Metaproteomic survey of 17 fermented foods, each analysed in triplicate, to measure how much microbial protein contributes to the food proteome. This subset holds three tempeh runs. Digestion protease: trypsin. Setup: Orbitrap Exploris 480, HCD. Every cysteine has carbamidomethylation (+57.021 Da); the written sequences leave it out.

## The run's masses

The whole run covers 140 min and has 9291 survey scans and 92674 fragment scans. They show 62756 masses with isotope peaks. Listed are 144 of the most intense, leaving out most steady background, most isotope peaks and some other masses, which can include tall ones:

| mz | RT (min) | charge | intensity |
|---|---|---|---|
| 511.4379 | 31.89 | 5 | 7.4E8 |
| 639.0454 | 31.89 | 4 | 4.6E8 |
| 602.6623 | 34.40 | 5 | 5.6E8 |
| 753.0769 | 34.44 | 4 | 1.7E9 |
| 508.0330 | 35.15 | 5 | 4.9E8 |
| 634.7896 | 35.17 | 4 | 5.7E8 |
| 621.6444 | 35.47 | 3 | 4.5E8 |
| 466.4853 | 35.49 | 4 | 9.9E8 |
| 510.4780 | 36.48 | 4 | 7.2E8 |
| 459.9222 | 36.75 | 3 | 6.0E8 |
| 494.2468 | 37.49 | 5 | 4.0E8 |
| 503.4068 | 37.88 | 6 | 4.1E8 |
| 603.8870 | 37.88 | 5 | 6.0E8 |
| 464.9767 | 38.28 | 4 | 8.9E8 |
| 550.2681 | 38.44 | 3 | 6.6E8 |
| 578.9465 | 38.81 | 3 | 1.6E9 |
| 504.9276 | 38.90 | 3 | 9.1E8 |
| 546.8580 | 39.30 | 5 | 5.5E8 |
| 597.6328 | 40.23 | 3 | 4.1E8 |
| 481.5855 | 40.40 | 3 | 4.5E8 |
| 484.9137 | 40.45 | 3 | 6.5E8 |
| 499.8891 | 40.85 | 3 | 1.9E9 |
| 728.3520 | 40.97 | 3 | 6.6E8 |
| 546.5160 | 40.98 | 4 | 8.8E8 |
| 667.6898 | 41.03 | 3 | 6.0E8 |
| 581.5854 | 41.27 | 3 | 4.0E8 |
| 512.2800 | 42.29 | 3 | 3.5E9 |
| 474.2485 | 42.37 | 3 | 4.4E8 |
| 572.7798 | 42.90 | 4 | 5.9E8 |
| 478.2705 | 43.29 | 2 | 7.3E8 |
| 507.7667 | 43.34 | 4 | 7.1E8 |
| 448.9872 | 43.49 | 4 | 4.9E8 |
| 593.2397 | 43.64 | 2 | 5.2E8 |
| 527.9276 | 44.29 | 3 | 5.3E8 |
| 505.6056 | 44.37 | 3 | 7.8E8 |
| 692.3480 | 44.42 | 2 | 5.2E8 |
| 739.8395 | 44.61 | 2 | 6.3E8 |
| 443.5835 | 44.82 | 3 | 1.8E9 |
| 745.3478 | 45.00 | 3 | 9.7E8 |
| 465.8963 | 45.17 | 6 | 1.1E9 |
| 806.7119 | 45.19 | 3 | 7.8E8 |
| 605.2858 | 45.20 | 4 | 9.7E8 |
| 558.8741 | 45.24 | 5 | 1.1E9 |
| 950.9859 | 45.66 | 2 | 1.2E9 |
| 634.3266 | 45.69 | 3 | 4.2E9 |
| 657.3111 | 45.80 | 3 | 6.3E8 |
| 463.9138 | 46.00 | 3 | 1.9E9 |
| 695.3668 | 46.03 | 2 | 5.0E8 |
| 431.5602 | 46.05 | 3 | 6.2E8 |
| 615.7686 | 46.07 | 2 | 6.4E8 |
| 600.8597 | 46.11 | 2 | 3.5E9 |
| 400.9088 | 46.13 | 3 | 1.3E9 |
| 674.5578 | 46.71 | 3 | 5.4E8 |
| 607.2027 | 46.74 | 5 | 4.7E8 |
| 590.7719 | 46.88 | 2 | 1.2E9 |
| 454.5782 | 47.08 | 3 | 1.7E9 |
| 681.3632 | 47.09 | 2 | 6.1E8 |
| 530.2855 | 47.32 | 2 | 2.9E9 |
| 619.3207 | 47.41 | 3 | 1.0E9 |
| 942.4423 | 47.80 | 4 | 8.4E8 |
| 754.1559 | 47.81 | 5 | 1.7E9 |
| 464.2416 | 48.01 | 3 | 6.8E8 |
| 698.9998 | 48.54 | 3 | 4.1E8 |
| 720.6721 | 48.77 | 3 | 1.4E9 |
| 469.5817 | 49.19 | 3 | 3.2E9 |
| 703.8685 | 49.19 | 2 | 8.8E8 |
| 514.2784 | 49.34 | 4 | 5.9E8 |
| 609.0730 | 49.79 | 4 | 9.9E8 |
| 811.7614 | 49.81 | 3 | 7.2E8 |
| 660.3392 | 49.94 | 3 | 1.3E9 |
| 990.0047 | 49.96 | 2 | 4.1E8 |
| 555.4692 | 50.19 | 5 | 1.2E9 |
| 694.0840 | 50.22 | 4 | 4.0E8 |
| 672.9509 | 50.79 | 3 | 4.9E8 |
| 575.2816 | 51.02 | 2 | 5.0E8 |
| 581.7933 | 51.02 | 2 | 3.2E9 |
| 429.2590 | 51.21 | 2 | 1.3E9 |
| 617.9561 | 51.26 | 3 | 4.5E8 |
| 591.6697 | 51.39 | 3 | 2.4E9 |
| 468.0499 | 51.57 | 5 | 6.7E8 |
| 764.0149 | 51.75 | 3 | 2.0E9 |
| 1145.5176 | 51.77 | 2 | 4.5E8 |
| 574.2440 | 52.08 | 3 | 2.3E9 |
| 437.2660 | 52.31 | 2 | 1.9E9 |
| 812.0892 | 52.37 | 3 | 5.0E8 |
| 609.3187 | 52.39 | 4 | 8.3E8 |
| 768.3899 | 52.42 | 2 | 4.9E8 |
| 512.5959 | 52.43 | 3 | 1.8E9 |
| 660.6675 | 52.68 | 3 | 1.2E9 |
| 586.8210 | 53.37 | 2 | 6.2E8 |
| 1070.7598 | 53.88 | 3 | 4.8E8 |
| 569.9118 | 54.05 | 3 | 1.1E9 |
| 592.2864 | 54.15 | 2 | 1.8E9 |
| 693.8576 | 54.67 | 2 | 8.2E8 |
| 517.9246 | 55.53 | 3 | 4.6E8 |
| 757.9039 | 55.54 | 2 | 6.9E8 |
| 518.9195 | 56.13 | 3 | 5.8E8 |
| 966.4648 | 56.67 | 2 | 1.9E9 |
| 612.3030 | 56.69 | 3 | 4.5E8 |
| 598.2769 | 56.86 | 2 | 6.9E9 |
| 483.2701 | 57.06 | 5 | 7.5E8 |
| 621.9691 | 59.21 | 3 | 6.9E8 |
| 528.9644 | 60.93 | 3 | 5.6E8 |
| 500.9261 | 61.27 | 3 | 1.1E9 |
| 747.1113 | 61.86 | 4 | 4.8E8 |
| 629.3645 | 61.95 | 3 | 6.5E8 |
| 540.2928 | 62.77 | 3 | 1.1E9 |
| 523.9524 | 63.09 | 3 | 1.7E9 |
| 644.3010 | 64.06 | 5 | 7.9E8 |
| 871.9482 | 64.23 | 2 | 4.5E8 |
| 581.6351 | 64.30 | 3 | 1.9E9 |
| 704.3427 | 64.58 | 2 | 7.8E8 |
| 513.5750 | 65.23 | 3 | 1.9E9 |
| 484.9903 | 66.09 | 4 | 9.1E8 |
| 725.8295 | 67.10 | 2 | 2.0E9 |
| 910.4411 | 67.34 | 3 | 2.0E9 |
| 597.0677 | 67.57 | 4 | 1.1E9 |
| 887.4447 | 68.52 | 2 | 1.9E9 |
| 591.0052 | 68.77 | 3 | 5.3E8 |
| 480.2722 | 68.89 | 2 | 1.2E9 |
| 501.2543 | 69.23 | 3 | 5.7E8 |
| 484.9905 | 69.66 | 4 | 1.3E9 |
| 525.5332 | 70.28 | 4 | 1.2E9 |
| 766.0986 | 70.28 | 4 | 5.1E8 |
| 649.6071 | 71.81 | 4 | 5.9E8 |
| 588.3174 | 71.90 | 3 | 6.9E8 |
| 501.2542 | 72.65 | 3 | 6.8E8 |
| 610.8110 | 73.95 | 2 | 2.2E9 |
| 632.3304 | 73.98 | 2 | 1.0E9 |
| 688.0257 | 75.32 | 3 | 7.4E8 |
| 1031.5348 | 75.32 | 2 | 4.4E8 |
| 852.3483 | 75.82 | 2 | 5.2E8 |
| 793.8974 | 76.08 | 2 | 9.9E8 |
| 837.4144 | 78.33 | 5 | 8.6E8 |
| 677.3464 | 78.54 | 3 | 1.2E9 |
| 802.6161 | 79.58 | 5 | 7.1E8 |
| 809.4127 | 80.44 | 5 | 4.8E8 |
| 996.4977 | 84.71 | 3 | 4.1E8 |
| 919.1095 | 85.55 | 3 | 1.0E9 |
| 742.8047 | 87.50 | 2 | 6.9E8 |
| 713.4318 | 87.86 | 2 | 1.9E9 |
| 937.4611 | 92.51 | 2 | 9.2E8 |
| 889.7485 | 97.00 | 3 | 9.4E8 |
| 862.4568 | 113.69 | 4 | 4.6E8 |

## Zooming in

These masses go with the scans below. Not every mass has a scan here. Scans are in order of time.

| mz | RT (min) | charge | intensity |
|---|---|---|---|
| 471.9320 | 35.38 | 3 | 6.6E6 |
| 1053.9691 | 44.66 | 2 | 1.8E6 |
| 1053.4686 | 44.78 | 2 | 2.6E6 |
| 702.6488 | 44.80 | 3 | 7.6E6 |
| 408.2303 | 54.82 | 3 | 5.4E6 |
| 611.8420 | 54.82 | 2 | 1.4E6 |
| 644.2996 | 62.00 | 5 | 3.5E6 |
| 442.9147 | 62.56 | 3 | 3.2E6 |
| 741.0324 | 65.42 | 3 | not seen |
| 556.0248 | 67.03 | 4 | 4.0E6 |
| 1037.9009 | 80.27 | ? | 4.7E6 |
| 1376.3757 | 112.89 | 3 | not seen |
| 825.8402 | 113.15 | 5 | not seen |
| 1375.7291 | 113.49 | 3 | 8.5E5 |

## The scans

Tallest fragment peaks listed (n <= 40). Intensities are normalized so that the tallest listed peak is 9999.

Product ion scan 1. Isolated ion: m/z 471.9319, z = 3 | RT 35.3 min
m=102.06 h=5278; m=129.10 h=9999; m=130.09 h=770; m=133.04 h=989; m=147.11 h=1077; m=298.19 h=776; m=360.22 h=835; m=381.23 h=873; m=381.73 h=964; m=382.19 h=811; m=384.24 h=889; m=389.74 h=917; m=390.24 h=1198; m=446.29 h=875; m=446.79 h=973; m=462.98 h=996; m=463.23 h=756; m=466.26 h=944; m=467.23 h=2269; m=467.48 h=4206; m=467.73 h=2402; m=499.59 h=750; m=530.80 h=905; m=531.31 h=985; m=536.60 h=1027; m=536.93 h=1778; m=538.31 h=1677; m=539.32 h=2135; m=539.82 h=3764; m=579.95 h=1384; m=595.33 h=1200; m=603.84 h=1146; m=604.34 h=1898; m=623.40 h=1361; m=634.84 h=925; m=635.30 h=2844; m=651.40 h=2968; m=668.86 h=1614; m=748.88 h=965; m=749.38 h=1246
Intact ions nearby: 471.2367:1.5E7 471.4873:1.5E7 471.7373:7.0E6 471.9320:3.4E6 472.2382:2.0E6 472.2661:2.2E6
Annotated peaks:
ion	m/z
y1-H2O	129.10
imm. E	102.06
b6	651.40
y6	635.30
b5	538.31
a6	623.40
b7^2+	390.24
y1	147.11
b7-NH3^2+	381.73
p-NH3^3+	466.26
b3	384.24
y1-NH3	130.09
Top hit: NRLPGLKGETSNK
Conf.: fairly confident, 90%
Not ruled out: none found

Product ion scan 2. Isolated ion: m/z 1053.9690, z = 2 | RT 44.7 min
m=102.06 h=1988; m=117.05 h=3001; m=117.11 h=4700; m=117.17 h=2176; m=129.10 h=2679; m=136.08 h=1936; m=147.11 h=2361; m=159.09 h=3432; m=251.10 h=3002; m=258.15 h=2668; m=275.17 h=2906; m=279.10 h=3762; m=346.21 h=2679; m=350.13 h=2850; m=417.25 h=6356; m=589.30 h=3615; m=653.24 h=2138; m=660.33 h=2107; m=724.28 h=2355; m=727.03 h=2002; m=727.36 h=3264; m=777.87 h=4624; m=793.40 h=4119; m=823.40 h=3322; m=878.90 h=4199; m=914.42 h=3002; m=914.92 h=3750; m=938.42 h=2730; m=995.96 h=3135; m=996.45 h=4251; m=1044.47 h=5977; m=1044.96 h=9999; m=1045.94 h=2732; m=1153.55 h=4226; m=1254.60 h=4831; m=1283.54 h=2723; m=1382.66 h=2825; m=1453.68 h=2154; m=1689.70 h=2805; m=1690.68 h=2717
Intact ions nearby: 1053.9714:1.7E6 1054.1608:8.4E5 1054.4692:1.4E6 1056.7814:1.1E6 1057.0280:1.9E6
Annotated peaks:
ion	m/z
p-NH3^2+	1044.96
y4	417.25
p-H2O^2+	1044.47
y12	1254.60
y15^2+	777.87
y19^2+ 13C	996.45
y11	1153.55
y17^2+	878.90
b2	279.10
y18^2+ 13C	914.92
y6	589.30
y8	823.40
y19^2+	995.96
a2	251.10
y18^2+	914.42
y2	275.17
b3	350.13
y13	1382.66
b16	1689.70
y9	938.42
b12	1283.54
y1-H2O	129.10
y3	346.21
y2-NH3	258.15
y1	147.11
b7	724.28
y14	1453.68
b6	653.24
y7	660.33
imm. Y	136.08
Top hit: DYASDTAQTSKDYAGDAAQK isolated at M+1
Conf.: confident, 99%
Not ruled out: none found

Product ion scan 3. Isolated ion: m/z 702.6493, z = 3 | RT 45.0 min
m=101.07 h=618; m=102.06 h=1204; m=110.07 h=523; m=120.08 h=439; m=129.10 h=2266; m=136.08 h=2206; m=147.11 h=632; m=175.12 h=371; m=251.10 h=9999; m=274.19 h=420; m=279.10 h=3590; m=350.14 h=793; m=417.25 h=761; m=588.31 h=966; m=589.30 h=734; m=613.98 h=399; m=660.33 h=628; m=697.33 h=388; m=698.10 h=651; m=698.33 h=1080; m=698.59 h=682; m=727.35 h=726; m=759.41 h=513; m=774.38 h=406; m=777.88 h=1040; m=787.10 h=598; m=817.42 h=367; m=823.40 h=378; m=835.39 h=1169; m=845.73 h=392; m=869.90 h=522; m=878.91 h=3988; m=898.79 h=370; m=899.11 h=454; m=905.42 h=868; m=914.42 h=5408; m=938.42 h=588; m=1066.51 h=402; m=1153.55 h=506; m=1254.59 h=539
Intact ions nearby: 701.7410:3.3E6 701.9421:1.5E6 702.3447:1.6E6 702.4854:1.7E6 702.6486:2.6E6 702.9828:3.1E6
Annotated peaks:
ion	m/z
a2	251.10
y18^2+	914.42
y17^2+	878.91
b2	279.10
y1-H2O	129.10
imm. Y	136.08
y16^2+	835.39
y15^2+	777.88
y18-H2O^2+	905.42
b3	350.14
y4	417.25
y6	589.30
y14^2+	727.35
y1	147.11
y7	660.33
imm. Q	101.07
y9	938.42
y12	1254.59
y17-H2O^2+	869.90
y11	1153.55
y10	1066.51
y8	823.40
Top hit: DYASDTAQTSKDYAGDAAQK
Conf.: confident, 99%
Not ruled out: none found

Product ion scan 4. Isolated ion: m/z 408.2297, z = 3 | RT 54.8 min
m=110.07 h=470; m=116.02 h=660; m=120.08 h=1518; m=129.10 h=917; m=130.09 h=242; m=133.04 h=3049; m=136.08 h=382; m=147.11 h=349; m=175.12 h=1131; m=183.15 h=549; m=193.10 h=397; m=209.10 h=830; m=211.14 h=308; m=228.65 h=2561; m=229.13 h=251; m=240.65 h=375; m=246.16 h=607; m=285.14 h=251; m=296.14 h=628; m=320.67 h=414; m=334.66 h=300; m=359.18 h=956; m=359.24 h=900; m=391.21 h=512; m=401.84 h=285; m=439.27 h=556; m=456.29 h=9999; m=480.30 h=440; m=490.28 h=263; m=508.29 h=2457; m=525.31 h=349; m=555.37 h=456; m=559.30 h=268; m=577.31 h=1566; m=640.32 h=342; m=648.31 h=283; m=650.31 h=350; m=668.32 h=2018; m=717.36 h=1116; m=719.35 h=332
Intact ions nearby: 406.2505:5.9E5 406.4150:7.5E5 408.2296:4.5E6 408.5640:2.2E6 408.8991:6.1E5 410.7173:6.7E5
Annotated peaks:
ion	m/z
y4	456.29
imm. C(cam)	133.04
y4^2+	228.65
b5	508.29
b6	668.32
y1	175.12
y3	359.24
b2	209.10
b3	296.14
y2	246.16
y4-NH3	439.27
int(PL-CO)	183.15
b4-H2O	391.21
imm. H	110.07
a5	480.30
b6-H2O	650.31
a6	640.32
int(PL)	211.14
b6^2+	334.66
b5-H2O	490.28
Top hit: AHSLVCVPLAR
Conf.: confident, 99%
Not ruled out: none found

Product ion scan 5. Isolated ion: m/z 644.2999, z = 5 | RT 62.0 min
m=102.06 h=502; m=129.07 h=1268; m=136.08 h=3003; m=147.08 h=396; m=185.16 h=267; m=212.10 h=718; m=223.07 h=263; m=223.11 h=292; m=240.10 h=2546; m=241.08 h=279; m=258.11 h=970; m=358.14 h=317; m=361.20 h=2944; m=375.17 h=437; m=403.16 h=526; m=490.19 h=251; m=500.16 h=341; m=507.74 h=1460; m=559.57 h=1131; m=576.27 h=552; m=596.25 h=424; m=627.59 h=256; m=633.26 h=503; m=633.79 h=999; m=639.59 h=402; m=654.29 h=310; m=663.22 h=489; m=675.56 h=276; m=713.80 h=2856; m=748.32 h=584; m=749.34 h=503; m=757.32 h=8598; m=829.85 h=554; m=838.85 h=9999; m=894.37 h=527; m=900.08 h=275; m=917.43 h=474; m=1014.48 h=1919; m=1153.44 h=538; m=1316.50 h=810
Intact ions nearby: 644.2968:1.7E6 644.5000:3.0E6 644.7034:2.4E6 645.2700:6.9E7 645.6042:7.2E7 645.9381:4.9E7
Annotated peaks:
ion	m/z
y12^2+	757.32
y2	361.20
y11^2+	713.80
int(EQ-H2O)	240.10
y8	1014.48
y8^2+	507.74
y10^2+	633.79
int(EQ)	258.11
y12-H2O^2+	748.32
y9^2+	576.27
y5	749.34
imm. E	102.06
y7	917.43
int(HSCD)	500.16
int(PPASWD)	654.29
Top hit: HINMADKELKEEQHSCDHPPASWDWR isolated at M+1
Conf.: leaning, 80%
Not ruled out: HIN(deam)MADKELKEEQHSCDHPPASWDWR - doubtful, 5%
Deamidation and a 13C precursor both add about 1 Da.

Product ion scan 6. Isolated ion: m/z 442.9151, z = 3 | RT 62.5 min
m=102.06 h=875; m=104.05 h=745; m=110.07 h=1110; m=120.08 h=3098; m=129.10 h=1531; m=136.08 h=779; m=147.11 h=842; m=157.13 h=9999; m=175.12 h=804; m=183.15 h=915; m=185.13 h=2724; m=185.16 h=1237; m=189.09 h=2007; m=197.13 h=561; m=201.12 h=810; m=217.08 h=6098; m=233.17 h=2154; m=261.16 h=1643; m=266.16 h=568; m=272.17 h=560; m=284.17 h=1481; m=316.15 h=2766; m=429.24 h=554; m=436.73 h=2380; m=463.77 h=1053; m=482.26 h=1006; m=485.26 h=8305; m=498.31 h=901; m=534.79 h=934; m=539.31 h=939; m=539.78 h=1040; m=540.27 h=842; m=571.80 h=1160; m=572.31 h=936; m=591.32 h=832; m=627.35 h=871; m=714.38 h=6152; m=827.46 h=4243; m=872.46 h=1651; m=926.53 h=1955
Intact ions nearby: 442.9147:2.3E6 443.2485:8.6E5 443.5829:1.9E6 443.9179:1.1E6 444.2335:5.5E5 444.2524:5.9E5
Annotated peaks:
ion	m/z
a2	157.13
y6	714.38
int(SE)	217.08
y7	827.46
int(SEV)	316.15
b2	185.13
int(SE-CO)	189.09
y8	926.53
y1-H2O	129.10
y2	284.17
y10^2+	571.80
imm. H	110.07
y8^2+	463.77
b5-H2O	482.26
y4	498.31
imm. E	102.06
y5	627.35
y1	147.11
int(LS)	201.12
y2-H2O	266.16
int(LSEV)	429.24
Top hit: ALSEVISETLHK
Conf.: confident, 99%
Not ruled out: none found

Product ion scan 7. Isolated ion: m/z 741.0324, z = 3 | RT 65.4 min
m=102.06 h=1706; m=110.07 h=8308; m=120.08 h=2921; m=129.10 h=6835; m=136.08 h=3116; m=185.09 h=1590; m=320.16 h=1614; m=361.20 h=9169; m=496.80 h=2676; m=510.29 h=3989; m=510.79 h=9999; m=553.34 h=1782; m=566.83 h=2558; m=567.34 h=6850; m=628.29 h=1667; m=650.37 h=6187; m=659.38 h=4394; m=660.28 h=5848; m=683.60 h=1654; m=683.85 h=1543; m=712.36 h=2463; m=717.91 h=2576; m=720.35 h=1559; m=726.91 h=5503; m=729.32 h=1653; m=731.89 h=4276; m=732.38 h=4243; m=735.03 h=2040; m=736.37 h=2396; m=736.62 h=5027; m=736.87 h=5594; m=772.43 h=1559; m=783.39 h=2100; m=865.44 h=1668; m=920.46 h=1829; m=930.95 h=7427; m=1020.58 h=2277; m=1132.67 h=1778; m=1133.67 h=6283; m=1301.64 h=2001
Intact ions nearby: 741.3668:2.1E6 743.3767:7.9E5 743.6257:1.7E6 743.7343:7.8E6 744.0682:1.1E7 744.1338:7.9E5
Annotated peaks:
ion	m/z
y2	361.20
imm. H	110.07
b18^2+	930.95
b2-NH3^2+	120.08
y5	712.36
y6	783.39
p-H2O^3+	735.03
b13	1301.64
y7	920.46
b7	729.32
Top hit: RVGDADDITSSLAHAHVDWR
Conf.: fairly confident, 90%
Not ruled out: none found

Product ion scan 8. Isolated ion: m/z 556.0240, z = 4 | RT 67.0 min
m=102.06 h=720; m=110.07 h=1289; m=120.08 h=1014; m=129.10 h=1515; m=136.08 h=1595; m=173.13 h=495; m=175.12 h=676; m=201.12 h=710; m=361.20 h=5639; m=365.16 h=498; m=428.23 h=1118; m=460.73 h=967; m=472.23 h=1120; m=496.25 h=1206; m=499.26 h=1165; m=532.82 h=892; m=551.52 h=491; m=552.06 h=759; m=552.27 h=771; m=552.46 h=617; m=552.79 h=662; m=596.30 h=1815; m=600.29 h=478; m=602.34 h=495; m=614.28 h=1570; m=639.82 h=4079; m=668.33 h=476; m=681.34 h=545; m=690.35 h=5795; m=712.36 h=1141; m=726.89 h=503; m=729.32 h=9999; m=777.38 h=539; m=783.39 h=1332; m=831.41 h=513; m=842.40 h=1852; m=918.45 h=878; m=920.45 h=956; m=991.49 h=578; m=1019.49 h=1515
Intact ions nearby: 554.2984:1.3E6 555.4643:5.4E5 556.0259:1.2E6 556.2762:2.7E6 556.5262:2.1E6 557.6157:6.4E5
The same neutral mass as scan 7, at another charge, but 2 min later. Shared peaks include scan 7's b7, y2, y5, y6 and y7.
Annotated peaks:
ion	m/z
b7	729.32
y12^2+	690.35
y2	361.20
y11^2+	639.82
b8	842.40
y10^2+	596.30
b6	614.28
y6	783.39
imm. H	110.07
y8^2+	496.25
b5	499.26
y5	712.36
b9^2+	472.23
b4	428.23
b2-NH3^2+	120.08
y7^2+	460.73
y7	920.45
int(SL)	201.12
y1	175.12
y9^2+	552.79
y8	991.49
y12-H2O^2+	681.34
b7^2+	365.16
int(SL-CO)	173.13
p-H2O^4+	551.52
Top hit: RVGDADDITSSLAHAHVDWR
Conf.: confident, 99%
Not ruled out: none found

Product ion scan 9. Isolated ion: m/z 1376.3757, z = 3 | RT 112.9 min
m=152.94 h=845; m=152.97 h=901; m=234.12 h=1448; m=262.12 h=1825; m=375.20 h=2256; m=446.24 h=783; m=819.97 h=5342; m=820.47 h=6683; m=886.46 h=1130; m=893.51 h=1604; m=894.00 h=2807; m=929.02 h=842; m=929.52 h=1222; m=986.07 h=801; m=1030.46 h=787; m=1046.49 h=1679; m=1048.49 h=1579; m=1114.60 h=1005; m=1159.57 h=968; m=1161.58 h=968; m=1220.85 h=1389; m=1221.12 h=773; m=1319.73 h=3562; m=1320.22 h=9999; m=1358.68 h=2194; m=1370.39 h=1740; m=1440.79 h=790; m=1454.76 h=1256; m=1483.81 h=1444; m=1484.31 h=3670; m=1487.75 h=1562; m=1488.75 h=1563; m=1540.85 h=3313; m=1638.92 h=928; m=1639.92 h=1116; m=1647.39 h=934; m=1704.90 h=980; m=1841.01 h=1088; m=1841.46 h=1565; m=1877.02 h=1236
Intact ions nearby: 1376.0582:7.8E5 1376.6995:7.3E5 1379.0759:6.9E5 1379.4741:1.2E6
Annotated peaks:
ion	m/z
y24^2+	1320.22
y15^2+	820.47
y27^2+	1484.31
y28^2+	1540.85
y16^2+	894.00
b3	375.20
b2	262.12
p-H2O^3+	1370.39
y34^2+	1841.46
b14	1488.75
a2	234.12
y35^2+	1877.02
y17^2+	929.52
y15	1639.92
y17-NH3	1841.01
y20^2+	1114.60
y31^2+	1704.90
y30^2+	1647.39
y30-NH3^2+	1638.92
y18^2+	986.07
y26^2+	1440.79
b10-NH3	1030.46
b4	446.24
Top hit: NFLAGSQ(deam)DNVISQIPSQVQELAFPGSAQAVEKLLKN(deam)QR
Conf.: doubtful, 30%
Not ruled out: NFLAGSQDNVISQIPSQVQELAFPGSAQ(deam)AVEKLLKNQR isolated at M+1 - doubtful, 15%; NFLAGSQ(deam)DNVISQIPSQVQELAFPGSAQ(deam)AVEKLLKNQR - doubtful, 15%; NFLAGSQ(deam)DNVISQIPSQVQELAFPGSAQAVEKLLKNQ(deam)R - doubtful, 15%

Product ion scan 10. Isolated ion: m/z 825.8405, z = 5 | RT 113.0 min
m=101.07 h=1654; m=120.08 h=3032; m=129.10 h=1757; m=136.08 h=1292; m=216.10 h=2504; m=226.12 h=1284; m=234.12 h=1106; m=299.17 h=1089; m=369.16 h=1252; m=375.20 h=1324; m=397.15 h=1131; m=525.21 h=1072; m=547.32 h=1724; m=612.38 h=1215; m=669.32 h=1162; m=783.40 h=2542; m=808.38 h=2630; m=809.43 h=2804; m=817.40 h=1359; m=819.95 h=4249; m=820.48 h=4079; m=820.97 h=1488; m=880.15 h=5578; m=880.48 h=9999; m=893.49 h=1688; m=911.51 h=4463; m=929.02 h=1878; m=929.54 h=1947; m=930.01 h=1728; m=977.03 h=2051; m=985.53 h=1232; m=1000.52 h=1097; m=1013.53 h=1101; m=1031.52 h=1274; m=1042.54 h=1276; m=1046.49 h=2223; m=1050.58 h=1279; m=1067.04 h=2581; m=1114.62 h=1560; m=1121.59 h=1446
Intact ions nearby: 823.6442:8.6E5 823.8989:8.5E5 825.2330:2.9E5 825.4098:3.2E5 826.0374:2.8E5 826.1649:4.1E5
Annotated peaks:
ion	m/z
y24^3+ 13C	880.48
y24^3+	880.15
imm. F	120.08
int(AGS)	216.10
b10	1046.49
y18-NH3^2+	977.03
y17^2+	929.02
y16^2+	893.49
imm. Q	101.07
b3	375.20
int(PSQVQE)	669.32
a2	234.12
int(QAV)	299.17
Top hit: NFLAGSQDNVISQIPSQVQELAFPGSAQAVEKLLKNQR
Conf.: tentative, 60%
Not ruled out: none found

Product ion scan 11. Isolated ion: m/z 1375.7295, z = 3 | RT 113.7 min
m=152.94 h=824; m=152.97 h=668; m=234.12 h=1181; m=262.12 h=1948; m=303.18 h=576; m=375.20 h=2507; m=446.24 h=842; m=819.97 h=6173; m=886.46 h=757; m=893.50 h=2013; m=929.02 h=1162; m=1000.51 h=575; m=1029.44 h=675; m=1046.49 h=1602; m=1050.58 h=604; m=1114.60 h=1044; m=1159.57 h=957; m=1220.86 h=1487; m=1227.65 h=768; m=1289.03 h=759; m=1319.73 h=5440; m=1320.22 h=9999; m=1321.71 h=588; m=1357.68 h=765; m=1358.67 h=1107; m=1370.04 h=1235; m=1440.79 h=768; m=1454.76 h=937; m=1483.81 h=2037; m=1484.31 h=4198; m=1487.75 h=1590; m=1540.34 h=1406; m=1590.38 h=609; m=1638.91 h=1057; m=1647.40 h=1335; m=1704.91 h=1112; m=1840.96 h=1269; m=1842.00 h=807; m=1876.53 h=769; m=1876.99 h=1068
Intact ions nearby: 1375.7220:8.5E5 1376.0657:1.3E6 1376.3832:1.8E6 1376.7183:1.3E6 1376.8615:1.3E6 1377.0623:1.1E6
Annotated peaks:
ion	m/z
y24^2+ 13C	1320.22
y15^2+	819.97
y24^2+	1319.73
y27^2+ 13C	1484.31
b3	375.20
y27^2+	1483.81
y16^2+	893.50
b2	262.12
b10	1046.49
b14	1487.75
y28^2+	1540.34
p-NH3^3+	1370.04
a2	234.12
y17^2+	929.02
b11	1159.57
b4	446.24
y2	303.18
Top hit: NFLAGSQDNVISQIPSQVQELAFPGSAQAVEKLLKNQR
Conf.: fairly confident, 90%
Not ruled out: none found

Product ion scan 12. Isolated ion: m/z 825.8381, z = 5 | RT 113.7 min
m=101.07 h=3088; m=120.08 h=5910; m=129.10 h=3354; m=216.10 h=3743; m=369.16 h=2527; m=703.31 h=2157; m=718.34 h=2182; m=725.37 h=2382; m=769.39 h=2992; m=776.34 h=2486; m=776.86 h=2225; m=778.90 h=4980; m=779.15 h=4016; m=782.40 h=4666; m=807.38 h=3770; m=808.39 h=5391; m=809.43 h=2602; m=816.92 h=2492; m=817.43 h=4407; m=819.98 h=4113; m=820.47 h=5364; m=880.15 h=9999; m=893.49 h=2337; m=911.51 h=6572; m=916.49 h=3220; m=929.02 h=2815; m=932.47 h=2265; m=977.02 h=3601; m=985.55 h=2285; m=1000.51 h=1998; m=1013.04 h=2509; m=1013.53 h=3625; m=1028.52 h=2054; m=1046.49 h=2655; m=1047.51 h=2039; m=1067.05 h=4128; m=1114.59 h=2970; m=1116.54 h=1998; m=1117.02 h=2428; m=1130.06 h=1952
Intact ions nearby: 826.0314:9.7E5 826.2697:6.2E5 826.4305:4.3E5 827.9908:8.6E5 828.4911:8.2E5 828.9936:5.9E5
Same neutral mass as scan 11, at another charge and at about the same time. Shared peaks include that scan's b10, y15^2+, y16^2+ and y17^2+.
Annotated peaks:
ion	m/z
y24^3+	880.15
imm. F	120.08
y15^2+ 13C	820.47
y15^2+	819.98
int(AGS)	216.10
imm. Q	101.07
y17^2+	929.02
b10	1046.49
y16^2+	893.49
y18^2+	985.55
b7	718.34
Top hit: NFLAGSQDNVISQIPSQVQELAFPGSAQAVEKLLKNQR
Conf.: tentative, 60%
Not ruled out: none found

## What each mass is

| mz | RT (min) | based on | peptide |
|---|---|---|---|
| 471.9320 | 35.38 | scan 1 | NRLPGLKGETSNK |
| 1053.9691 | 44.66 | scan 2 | DYASDTAQTSKDYAGDAAQK isolated at M+1 |
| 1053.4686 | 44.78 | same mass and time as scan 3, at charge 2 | DYASDTAQTSKDYAGDAAQK |
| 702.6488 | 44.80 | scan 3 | DYASDTAQTSKDYAGDAAQK |
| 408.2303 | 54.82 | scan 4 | AHSLVCVPLAR |
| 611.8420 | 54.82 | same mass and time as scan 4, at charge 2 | AHSLVCVPLAR |
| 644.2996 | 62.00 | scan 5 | HINMADKELKEEQHSCDHPPASWDWR isolated at M+1 (uncertain) |
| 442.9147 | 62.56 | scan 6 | ALSEVISETLHK |
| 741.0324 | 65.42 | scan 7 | RVGDADDITSSLAHAHVDWR |
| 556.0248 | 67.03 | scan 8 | RVGDADDITSSLAHAHVDWR |
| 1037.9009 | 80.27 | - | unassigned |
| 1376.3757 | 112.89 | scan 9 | NFLAGSQ(deam)DNVISQIPSQVQELAFPGSAQAVEKLLKN(deam)QR (only a guess) |
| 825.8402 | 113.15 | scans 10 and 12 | NFLAGSQDNVISQIPSQVQELAFPGSAQAVEKLLKNQR (uncertain) |
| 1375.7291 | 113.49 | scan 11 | NFLAGSQDNVISQIPSQVQELAFPGSAQAVEKLLKNQR |